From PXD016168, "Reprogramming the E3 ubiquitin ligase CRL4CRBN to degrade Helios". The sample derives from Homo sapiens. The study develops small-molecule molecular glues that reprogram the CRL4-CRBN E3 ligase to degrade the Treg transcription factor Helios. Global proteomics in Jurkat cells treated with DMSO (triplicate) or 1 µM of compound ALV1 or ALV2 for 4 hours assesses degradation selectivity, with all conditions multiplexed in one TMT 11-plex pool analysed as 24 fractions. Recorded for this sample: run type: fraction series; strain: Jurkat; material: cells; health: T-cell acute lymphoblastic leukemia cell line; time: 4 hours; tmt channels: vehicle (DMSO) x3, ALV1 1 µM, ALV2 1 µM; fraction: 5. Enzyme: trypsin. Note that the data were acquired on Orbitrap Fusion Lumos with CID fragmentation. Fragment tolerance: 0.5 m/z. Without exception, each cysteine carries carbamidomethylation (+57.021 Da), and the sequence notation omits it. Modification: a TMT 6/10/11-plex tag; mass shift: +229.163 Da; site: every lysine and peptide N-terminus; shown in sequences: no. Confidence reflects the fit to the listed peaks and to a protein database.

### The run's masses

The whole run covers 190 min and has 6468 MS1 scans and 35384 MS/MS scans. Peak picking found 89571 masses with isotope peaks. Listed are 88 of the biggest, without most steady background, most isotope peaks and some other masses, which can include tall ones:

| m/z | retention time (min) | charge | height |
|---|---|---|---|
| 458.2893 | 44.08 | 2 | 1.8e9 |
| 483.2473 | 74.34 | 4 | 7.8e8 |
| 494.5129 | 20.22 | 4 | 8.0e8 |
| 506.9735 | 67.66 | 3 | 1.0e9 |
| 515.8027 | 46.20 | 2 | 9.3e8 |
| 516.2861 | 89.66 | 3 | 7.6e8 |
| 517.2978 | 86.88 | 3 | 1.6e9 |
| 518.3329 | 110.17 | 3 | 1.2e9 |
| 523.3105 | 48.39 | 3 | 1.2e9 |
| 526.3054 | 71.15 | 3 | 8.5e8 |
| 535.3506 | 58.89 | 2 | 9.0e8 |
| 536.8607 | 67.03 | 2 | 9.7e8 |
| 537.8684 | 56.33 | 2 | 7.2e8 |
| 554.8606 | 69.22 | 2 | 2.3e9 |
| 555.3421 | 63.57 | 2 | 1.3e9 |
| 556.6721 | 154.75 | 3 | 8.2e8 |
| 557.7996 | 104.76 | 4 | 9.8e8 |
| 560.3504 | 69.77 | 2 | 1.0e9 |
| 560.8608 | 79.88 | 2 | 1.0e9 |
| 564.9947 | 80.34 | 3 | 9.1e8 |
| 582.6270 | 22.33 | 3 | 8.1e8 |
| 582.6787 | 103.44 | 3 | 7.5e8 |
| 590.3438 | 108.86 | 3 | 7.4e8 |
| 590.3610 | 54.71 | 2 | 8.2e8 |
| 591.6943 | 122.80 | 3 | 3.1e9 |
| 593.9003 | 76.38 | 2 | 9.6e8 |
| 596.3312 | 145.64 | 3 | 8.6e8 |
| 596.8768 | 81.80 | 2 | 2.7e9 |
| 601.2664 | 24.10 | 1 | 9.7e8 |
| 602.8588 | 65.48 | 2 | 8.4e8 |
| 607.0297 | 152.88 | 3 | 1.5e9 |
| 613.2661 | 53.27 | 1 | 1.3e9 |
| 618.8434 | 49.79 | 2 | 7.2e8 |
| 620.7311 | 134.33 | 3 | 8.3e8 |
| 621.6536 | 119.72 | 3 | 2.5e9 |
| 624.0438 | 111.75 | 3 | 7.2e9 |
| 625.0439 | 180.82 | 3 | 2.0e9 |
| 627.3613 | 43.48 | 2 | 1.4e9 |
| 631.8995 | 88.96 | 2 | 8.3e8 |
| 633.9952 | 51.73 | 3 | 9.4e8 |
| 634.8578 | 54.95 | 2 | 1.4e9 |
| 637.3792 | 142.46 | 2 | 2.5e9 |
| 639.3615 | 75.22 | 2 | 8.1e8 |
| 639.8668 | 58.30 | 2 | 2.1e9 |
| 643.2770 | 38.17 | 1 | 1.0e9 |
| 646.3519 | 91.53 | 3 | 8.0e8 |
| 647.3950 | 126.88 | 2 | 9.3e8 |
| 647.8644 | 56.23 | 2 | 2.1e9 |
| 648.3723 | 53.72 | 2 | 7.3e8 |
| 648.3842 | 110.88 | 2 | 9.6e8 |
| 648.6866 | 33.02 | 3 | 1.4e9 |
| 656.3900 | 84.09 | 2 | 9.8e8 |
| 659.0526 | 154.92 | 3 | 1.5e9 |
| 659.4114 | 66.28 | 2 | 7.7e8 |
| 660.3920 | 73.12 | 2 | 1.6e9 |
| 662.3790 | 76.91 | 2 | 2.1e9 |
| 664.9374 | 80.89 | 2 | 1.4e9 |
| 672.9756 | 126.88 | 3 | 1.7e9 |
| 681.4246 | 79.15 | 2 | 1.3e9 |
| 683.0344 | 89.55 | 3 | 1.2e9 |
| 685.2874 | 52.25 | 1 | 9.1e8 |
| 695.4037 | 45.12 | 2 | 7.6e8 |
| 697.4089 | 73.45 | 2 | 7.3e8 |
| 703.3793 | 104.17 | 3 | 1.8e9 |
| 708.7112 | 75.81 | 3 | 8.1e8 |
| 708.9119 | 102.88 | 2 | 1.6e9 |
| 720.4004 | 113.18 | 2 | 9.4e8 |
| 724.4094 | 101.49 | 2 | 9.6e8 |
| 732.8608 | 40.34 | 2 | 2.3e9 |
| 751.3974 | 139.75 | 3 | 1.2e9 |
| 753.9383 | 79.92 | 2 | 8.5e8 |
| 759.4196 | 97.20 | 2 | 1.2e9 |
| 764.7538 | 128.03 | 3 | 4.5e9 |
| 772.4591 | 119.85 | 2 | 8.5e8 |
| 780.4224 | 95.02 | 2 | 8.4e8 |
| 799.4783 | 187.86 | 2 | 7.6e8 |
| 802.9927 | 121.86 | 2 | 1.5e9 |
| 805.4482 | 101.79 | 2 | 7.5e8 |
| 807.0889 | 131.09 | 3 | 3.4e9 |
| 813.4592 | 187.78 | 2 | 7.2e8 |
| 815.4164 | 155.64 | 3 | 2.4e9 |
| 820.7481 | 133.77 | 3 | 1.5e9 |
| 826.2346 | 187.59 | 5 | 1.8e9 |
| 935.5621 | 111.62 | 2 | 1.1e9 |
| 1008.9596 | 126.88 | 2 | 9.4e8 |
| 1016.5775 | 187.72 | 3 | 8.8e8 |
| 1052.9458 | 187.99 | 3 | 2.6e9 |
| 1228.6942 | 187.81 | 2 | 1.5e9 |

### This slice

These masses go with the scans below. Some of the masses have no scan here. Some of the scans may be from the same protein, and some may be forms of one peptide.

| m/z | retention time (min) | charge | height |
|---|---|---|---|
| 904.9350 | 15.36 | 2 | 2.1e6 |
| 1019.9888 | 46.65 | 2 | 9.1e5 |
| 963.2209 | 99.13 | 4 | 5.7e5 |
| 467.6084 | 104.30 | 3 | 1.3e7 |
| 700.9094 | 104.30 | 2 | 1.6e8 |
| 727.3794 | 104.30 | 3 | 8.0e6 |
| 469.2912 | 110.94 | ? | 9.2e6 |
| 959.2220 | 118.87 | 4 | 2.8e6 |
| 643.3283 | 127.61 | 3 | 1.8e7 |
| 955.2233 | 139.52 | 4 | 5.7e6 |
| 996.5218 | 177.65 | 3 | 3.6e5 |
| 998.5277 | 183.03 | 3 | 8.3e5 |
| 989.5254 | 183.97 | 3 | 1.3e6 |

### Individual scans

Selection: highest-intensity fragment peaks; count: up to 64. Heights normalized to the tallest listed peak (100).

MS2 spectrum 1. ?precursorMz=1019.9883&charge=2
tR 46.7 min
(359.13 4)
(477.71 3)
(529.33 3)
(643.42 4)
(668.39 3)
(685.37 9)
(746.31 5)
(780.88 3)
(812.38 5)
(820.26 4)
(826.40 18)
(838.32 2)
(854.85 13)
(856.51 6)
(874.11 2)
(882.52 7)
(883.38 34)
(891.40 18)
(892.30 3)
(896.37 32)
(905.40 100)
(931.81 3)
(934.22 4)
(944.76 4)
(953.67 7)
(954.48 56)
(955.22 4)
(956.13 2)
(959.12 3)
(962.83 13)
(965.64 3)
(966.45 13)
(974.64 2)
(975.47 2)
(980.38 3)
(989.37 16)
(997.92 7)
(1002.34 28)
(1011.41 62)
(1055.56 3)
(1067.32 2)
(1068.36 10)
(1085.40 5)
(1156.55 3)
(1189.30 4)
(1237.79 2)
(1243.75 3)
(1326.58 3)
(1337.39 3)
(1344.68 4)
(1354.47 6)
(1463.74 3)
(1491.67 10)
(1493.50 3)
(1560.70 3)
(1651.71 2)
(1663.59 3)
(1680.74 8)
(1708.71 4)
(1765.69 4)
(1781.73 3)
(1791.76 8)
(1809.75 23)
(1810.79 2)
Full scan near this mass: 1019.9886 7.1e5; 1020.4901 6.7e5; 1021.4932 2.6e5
Putative peptide: EGLRPGDTTSTFCGTPN, probability 99%
Source protein: Protein kinase C iota type (PRKCI, P41743)
Peak identities: 359.13 -> b1+; 529.33 -> b3+; 668.39 -> b4-NH3+; 685.37 -> b4+; 812.38 -> y15++; 826.40 -> b13++; 854.85 -> b14++; 883.38 -> y8+; 896.37 -> b15-H2O++; 905.40 -> b15++; 954.48 -> b7+; 966.45 -> y9-H2O+; 1011.41 -> precursor-H2O++; 1055.56 -> b8+; 1067.32 -> y10-H2O+; 1068.36 -> y10-NH3+; 1085.40 -> y10+; 1156.55 -> b9+; 1243.75 -> b10+; 1326.58 -> b11-H2O+; 1337.39 -> y13-NH3+; 1344.68 -> b11+; 1354.47 -> y13+; 1463.74 -> a12+; 1491.67 -> b12+; 1493.50 -> y14-NH3+; 1651.71 -> b13+; 1680.74 -> y16+; 1708.71 -> b14+; 1791.76 -> b15-H2O+; 1809.75 -> b15+; 1810.79 -> b15+ iso1

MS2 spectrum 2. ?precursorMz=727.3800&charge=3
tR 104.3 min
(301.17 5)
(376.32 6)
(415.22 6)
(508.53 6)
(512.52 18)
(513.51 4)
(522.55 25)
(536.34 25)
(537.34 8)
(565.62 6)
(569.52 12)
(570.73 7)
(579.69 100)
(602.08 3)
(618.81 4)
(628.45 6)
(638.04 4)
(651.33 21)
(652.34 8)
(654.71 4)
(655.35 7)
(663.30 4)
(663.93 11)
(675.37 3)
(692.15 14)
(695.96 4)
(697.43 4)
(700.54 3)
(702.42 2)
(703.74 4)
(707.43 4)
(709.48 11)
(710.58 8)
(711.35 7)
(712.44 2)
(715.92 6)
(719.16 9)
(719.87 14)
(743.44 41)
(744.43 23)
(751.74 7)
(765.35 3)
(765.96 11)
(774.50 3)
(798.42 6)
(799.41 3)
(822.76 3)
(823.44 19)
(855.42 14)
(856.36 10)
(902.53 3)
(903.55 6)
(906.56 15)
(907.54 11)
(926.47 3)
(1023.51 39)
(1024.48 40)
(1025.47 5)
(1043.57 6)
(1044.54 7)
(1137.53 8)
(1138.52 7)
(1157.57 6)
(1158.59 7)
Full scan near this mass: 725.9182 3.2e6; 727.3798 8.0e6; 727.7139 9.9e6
Putative peptide: LTALDYHNPAGFN(deam)CK, probability 99%
Source protein: RNA transcription, translation and transport factor protein (RTRAF, Q9Y224)
Peak identities: 376.32 -> y1+; 522.55 -> b7++; 536.34 -> y2+; 537.34 -> y2+ iso1; 569.52 -> y8++; 579.69 -> b8++ or y13+++; 628.45 -> b4+; 638.04 -> y9++; 651.33 -> y3+; 652.34 -> y3+ iso1; 692.15 -> b11++; 719.16 -> y10++; 743.44 -> b5+; 744.43 -> b5+ iso1; 765.35 -> b12++; 798.42 -> y4+; 799.41 -> y4+ iso1; 855.42 -> y5+; 906.56 -> b6+; 907.54 -> b6+ iso1; 926.47 -> y6+; 1023.51 -> y7+; 1043.57 -> b7+; 1137.53 -> y8+; 1157.57 -> b8+

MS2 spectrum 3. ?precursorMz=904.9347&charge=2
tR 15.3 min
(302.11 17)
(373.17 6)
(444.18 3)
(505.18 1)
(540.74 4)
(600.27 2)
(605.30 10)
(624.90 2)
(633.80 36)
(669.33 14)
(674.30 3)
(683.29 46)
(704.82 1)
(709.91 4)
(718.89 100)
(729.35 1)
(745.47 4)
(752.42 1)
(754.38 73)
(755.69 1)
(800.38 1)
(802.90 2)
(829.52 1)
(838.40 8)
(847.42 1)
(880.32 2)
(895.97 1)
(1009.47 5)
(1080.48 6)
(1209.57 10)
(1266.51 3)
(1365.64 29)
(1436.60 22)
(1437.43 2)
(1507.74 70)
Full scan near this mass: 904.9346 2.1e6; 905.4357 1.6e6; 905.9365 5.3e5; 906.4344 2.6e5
Putative peptide: HQQEQEAEGVAAPAD, probability 99%
Source protein: Bcl-2 homologous antagonist/killer (BAK1, Q16611)
Peak identities: 302.11 -> y3+; 373.17 -> y4+; 444.18 -> y5+; 540.74 -> b7++; 600.27 -> y7+; 605.30 -> b3-H2O+; 624.90 -> b9-H2O++; 633.80 -> b9++; 674.30 -> b10-H2O++; 683.29 -> b10++; 709.91 -> b11-H2O++; 718.89 -> b11++; 729.35 -> y8+; 745.47 -> b12-H2O++; 752.42 -> b4+; 754.38 -> b12++; 800.38 -> y9+; 802.90 -> b13++; 838.40 -> b14++; 880.32 -> b5+; 1009.47 -> b6+; 1080.48 -> b7+; 1209.57 -> b8+; 1266.51 -> b9+; 1365.64 -> b10+; 1436.60 -> b11+; 1437.43 -> b11+ iso1; 1507.74 -> b12+

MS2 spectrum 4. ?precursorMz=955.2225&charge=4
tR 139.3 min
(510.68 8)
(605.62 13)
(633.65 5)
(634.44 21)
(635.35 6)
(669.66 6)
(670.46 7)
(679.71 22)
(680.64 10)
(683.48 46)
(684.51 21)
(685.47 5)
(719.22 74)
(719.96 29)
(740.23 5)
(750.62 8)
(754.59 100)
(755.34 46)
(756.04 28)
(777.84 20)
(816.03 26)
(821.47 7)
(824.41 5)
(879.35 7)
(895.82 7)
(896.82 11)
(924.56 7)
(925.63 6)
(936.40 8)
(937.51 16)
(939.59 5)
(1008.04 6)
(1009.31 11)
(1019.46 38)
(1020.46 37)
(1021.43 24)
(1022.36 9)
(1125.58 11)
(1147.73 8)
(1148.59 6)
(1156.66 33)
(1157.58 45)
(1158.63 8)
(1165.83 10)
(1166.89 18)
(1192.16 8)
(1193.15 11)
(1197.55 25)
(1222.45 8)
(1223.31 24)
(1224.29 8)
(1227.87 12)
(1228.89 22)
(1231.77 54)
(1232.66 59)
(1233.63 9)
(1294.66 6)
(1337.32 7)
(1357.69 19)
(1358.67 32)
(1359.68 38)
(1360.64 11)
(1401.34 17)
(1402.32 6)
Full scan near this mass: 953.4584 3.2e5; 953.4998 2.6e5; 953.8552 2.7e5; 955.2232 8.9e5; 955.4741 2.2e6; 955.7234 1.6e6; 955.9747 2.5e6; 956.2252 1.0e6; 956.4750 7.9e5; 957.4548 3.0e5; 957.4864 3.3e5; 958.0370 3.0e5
Compared with scan 3, the neutral mass is about 2009.01 Da heavier. The peaks in common include scan 3's b10++, b11++ and b12++.
Putative peptide: HQQEQEAEGVAAPADPEMVTLPLQPSSTMGQVGR, probability 90%
Source protein: Bcl-2 homologous antagonist/killer (BAK1, Q16611)
Peak identities: 605.62 -> b8++; 683.48 -> b10++; 719.22 -> b11++; 754.59 -> b12++; 1009.31 -> b17++ or b6+; 1019.46 -> y10+; 1147.73 -> y11+ or y22-NH3++; 1165.83 -> b20-H2O++; 1357.69 -> y13+

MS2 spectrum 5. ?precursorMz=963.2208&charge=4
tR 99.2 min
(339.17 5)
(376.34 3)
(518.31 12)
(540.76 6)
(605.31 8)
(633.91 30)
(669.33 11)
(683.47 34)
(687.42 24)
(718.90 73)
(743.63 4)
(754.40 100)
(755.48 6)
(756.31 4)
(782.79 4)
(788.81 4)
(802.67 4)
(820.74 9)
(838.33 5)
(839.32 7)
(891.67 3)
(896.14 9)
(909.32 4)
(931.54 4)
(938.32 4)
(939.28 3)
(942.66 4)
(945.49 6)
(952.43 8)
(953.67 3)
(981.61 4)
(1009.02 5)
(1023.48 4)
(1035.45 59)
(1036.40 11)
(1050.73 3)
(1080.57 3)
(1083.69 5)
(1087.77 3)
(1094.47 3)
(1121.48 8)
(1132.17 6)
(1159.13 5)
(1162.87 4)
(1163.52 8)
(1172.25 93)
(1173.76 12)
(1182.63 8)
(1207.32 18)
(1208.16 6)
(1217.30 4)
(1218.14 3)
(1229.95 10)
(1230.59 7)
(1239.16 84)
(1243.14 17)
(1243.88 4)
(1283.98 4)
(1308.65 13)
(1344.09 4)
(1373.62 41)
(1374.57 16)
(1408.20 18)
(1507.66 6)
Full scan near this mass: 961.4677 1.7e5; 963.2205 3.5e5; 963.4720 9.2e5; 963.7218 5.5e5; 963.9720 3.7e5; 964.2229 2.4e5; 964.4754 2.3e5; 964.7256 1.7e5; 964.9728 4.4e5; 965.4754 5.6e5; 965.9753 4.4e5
Compared with scan 4, the neutral mass is about 31.99 Da heavier. Shared peaks include that scan's b10++, b11++ and b12++.
Putative peptide: HQQEQEAEGVAAPADPEM(ox)VTLPLQPSSTM(ox)GQVGR, probability 99%
Source protein: Bcl-2 homologous antagonist/killer (BAK1, Q16611)
Peak identities: 339.17 -> a1+; 518.31 -> y10++; 540.76 -> b7++; 633.91 -> b9++; 683.47 -> b10++; 687.42 -> y13++; 718.90 -> b11++; 754.40 -> b12++; 896.14 -> b15++; 938.32 -> y9+; 1009.02 -> b17++; 1035.45 -> y10+; 1036.40 -> y10+ iso1; 1080.57 -> b7+; 1132.17 -> b19++; 1163.52 -> y11+; 1172.25 -> y22++; 1173.76 -> b20-H2O++; 1182.63 -> b20++; 1207.32 -> y23++; 1229.95 -> b21-H2O++; 1239.16 -> b21++; 1243.14 -> y24++; 1344.09 -> b23++; 1373.62 -> y13+; 1374.57 -> y13+ iso1; 1408.20 -> b24++; 1507.66 -> b12+

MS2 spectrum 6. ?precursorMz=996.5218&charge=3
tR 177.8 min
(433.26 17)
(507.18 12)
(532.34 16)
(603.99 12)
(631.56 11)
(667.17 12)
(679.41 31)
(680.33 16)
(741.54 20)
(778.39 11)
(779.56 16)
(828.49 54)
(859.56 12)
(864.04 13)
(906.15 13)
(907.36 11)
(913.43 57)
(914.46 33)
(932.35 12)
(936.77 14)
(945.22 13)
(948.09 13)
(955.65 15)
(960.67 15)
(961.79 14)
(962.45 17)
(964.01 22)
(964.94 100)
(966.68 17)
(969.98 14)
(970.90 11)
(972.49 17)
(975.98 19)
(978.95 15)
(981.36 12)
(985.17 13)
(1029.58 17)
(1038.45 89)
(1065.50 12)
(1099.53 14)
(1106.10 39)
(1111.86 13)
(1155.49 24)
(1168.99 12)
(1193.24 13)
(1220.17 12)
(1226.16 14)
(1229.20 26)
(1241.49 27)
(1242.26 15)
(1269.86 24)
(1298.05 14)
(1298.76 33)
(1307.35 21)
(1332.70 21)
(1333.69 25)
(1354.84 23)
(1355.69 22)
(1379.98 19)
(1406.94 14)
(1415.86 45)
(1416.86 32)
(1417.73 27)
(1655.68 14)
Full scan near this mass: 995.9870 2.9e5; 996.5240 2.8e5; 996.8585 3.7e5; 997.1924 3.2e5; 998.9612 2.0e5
Putative peptide: not identified

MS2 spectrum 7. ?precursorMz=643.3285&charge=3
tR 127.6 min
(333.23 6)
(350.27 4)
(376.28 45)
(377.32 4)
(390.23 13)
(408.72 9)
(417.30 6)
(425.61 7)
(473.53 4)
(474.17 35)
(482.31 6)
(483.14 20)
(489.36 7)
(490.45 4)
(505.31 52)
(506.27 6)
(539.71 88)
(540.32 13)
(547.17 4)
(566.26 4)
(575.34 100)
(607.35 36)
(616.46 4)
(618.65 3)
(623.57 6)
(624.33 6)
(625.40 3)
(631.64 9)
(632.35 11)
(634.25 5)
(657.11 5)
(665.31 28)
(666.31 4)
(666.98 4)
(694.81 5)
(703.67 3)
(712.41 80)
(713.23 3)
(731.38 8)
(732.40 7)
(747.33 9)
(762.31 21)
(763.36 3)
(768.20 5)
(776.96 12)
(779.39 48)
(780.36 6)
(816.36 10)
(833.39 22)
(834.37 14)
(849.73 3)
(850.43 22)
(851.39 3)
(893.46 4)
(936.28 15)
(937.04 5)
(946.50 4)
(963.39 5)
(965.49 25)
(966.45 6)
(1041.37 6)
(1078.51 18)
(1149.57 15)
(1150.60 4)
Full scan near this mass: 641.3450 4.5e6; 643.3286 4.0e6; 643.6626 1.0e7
Putative peptide: MDASLSMLANCEK, probability 99%
Source protein: Dynein axonemal light chain 1 (DNAL1, Q4LDG9)
Peak identities: 376.28 -> y1+; 377.32 -> y1+ iso1; 390.23 -> y4++; 408.72 -> b6-H2O++; 474.17 -> b7-H2O++; 482.31 -> y6++; 483.14 -> b7++; 505.31 -> y2+; 506.27 -> y2+ iso1; 539.71 -> b8++; 566.26 -> b9-H2O++; 575.34 -> b9++; 632.35 -> b10++; 634.25 -> b4+; 665.31 -> y3+; 666.31 -> y3+ iso1; 712.41 -> b11++; 747.33 -> b5+; 762.31 -> y4-NH3+; 763.36 -> y4-NH3+ iso1; 776.96 -> b12++; 779.39 -> y4+; 780.36 -> y4+ iso1; 816.36 -> b6-H2O+; 833.39 -> y5-NH3+; 850.43 -> y5+; 851.39 -> y5+ iso1; 946.50 -> y6-NH3+; 965.49 -> b7+; 966.45 -> b7+ iso1; 1078.51 -> b8+; 1149.57 -> b9+; 1150.60 -> b9+ iso1

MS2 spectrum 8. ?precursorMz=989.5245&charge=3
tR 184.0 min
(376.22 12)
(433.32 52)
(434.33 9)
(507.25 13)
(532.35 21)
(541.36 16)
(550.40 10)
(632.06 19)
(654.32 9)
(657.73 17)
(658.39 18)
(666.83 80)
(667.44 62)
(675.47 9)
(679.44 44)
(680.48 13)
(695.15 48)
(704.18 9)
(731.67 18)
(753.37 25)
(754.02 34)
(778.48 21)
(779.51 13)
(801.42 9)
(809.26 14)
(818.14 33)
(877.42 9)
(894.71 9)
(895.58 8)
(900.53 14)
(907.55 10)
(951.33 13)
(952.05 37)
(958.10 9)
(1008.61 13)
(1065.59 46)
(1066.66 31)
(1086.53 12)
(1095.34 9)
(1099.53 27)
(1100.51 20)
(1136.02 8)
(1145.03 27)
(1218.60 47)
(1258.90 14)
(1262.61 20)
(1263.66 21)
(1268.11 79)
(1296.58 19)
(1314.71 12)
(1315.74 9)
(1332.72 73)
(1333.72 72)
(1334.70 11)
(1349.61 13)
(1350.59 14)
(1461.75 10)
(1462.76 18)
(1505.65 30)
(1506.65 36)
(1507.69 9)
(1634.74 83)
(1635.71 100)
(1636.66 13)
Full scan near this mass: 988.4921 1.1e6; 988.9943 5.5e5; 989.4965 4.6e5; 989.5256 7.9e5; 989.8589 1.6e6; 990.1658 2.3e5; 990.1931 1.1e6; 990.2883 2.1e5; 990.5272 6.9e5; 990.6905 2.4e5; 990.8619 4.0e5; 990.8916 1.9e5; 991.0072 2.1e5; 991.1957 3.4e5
Putative peptide: YGGPPPDSVYSGVQ(deam)PGIGTEVFVGK, probability 95%
Source protein: Heterogeneous nuclear ribonucleoprotein R (HNRNPR, O43390)
Peak identities: 376.22 -> y1+; 433.32 -> y2+; 434.33 -> y2+ iso1; 507.25 -> b3+; 532.35 -> y3+; 550.40 -> b9++; 666.83 -> y11++; 675.47 -> b11++; 679.44 -> y4+; 680.48 -> y4+ iso1; 704.18 -> b12++; 731.67 -> y12++; 753.37 -> b13++; 778.48 -> y5+; 779.51 -> y5+ iso1; 818.14 -> b14++; 907.55 -> y6+; 951.33 -> b17++; 1008.61 -> y7+; 1065.59 -> y8+; 1066.66 -> y8+ iso1; 1095.34 -> b20++; 1099.53 -> b9+; 1100.51 -> b9+ iso1; 1145.03 -> b21++; 1262.61 -> b10+; 1268.11 -> b23++; 1296.58 -> b24++; 1314.71 -> y11-H2O+; 1332.72 -> y11+; 1333.72 -> y11+ iso1; 1349.61 -> b11+; 1350.59 -> b11+ iso1; 1461.75 -> y12+; 1505.65 -> b13+; 1634.74 -> b14+; 1635.71 -> b14+ iso1

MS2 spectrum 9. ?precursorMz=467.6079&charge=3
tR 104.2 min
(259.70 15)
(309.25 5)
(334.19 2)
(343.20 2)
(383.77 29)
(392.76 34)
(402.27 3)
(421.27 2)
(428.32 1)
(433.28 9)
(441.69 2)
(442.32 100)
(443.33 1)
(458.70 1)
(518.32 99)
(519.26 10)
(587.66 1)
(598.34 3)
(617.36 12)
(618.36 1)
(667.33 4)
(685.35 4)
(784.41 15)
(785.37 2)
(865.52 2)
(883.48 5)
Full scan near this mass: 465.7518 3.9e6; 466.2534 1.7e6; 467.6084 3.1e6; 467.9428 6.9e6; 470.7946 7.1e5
Putative peptide: EAPASVVPFVR, probability 99%
Source protein: Ubiquitin carboxyl-terminal hydrolase 39 (USP39, Q53GS9)
Peak identities: 259.70 -> y4++; 309.25 -> y5++; 383.77 -> b6-H2O++; 392.76 -> b6++; 421.27 -> y3+; 433.28 -> b7-H2O++; 442.32 -> b7++; 518.32 -> y4+; 519.26 -> y4+ iso1; 598.34 -> b4+; 617.36 -> y5+; 618.36 -> y5+ iso1; 667.33 -> b5-H2O+; 685.35 -> b5+; 784.41 -> b6+; 785.37 -> b6+ iso1; 883.48 -> b7+

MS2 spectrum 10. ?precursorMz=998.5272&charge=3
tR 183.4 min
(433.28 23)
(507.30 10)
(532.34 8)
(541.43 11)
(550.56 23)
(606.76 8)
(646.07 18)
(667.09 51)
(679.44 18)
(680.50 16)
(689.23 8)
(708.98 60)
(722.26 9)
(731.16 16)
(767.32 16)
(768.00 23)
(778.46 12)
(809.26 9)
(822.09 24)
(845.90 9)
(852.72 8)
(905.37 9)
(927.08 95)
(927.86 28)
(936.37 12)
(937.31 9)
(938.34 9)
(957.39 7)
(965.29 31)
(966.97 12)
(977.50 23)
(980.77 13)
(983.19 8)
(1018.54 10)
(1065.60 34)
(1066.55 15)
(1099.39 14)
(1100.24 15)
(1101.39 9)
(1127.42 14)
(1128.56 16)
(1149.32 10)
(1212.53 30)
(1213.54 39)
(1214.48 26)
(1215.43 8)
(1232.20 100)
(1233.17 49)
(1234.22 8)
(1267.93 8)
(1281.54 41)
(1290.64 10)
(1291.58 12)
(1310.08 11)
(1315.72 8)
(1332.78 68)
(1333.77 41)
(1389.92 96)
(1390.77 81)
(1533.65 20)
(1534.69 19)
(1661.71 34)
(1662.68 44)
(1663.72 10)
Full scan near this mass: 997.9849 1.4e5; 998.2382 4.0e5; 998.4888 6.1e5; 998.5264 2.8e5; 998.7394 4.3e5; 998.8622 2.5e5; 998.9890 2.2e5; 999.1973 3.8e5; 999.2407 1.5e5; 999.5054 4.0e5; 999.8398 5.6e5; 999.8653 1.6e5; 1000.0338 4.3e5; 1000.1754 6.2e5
Relative to scan 8, the neutral mass is about 27.01 Da heavier. Recurring here: scan 8's b3+, y2+, y3+, y4+, y5+, y8+, y11+ and y11++. Moved by the same mass, divided by the ion's charge: that scan's b11++ to 689.23, b13++ to 767.32, b14+ to 1661.71, b17++ to 965.29, b23++ to 1281.54.
Putative peptide: YGGPPPDS(fo)VYSGVQPGIGTEVFVGK, probability 65% / YGGPPPDSVYS(fo)GVQPGIGTEVFVGK, probability 15% / anything else, probability 20%
Too few site-determining ions to place the modification firmly.
Source protein: Heterogeneous nuclear ribonucleoprotein R (HNRNPR, O43390), if the peptide is right
Peak identities, assuming the first: 433.28 -> y2+; 507.30 -> b3+; 532.34 -> y3+; 667.09 -> y11++; 679.44 -> y4+; 689.23 -> b11++; 708.98 -> b12-H2O++; 731.16 -> y12++; 767.32 -> b13++; 778.46 -> y5+; 809.26 -> y14++; 852.72 -> y15++; 965.29 -> b17++; 1065.60 -> y8+; 1066.55 -> y8+ iso1; 1127.42 -> b9+; 1281.54 -> b23++; 1290.64 -> b10+; 1310.08 -> b24++; 1315.72 -> y11-NH3+; 1332.78 -> y11+; 1333.77 -> y11+ iso1; 1533.65 -> b13+; 1534.69 -> b13+ iso1; 1661.71 -> b14+

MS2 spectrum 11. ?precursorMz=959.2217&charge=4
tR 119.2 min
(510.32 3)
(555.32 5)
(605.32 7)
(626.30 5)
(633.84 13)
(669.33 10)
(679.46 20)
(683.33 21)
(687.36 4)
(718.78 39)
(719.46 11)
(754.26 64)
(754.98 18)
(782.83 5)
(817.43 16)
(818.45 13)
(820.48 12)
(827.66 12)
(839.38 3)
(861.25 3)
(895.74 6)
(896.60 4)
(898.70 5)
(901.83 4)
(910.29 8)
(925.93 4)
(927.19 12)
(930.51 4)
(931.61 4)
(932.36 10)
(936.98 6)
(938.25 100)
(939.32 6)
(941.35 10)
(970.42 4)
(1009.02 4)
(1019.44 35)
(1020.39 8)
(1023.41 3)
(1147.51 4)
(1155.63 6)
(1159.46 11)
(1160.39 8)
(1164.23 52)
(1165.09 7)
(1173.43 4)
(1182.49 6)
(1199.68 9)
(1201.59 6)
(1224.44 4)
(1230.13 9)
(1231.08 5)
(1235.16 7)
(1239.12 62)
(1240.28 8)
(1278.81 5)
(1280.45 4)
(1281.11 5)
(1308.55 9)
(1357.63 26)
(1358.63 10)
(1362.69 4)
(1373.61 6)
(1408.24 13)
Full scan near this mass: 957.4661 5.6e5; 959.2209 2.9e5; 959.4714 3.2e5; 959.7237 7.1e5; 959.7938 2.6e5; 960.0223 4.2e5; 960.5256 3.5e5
Relative to scan 5, the neutral mass is about 16.00 Da lighter. Shared peaks include scan 5's b9++, b10++, b11++, b12++, b17++, b20++, b21++ and b24++. Moved by the same mass, divided by the ion's charge: that scan's y10+ to 1019.44, y10++ to 510.32, y11+ to 1147.51, y13+ to 1357.63, y13++ to 679.46.
Putative peptide: HQQEQEAEGVAAPADPEM(ox)VTLPLQPSSTMGQVGR, probability 90%
Source protein: Bcl-2 homologous antagonist/killer (BAK1, Q16611)
Peak identities: 510.32 -> y10++; 633.84 -> b9++; 679.46 -> y13++; 683.33 -> b10++; 718.78 -> b11++; 754.26 -> b12++; 817.43 -> y8-H2O+; 1009.02 -> b17++; 1019.44 -> y10+; 1020.39 -> y10+ iso1; 1147.51 -> y11+; 1164.23 -> y22++; 1182.49 -> b20++; 1199.68 -> y23++; 1230.13 -> b21-H2O++; 1235.16 -> y24++; 1239.12 -> b21++; 1357.63 -> y13+; 1358.63 -> y13+ iso1; 1408.24 -> b24++

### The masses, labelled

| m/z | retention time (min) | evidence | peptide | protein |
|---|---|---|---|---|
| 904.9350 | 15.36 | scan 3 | HQQEQEAEGVAAPAD | BAK1 |
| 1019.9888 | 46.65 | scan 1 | EGLRPGDTTSTFCGTPN | PRKCI |
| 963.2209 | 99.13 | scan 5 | HQQEQEAEGVAAPADPEM(ox)VTLPLQPSSTM(ox)GQVGR | BAK1 |
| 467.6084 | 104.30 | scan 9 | EAPASVVPFVR | USP39 |
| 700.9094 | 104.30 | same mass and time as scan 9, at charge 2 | EAPASVVPFVR | USP39 |
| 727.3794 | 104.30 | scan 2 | LTALDYHNPAGFN(deam)CK | RTRAF |
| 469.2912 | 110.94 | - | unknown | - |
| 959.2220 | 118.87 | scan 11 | HQQEQEAEGVAAPADPEM(ox)VTLPLQPSSTMGQVGR | BAK1 |
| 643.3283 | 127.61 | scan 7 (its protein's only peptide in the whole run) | MDASLSMLANCEK | DNAL1 (rests on one peptide) |
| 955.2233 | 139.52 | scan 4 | HQQEQEAEGVAAPADPEMVTLPLQPSSTMGQVGR | BAK1 |
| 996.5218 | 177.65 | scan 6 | unknown | - |
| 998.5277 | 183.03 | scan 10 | YGGPPPDS(fo)VYSGVQPGIGTEVFVGK (uncertain) | HNRNPR, if the peptide is right |
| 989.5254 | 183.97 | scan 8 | YGGPPPDSVYSGVQ(deam)PGIGTEVFVGK | HNRNPR |

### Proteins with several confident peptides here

- Scans 3, 4, 5 and 11: 2 peptides of Bcl-2 homologous antagonist/killer (BAK1, Q16611). These scans cover residues 43-76 of its 211 residues.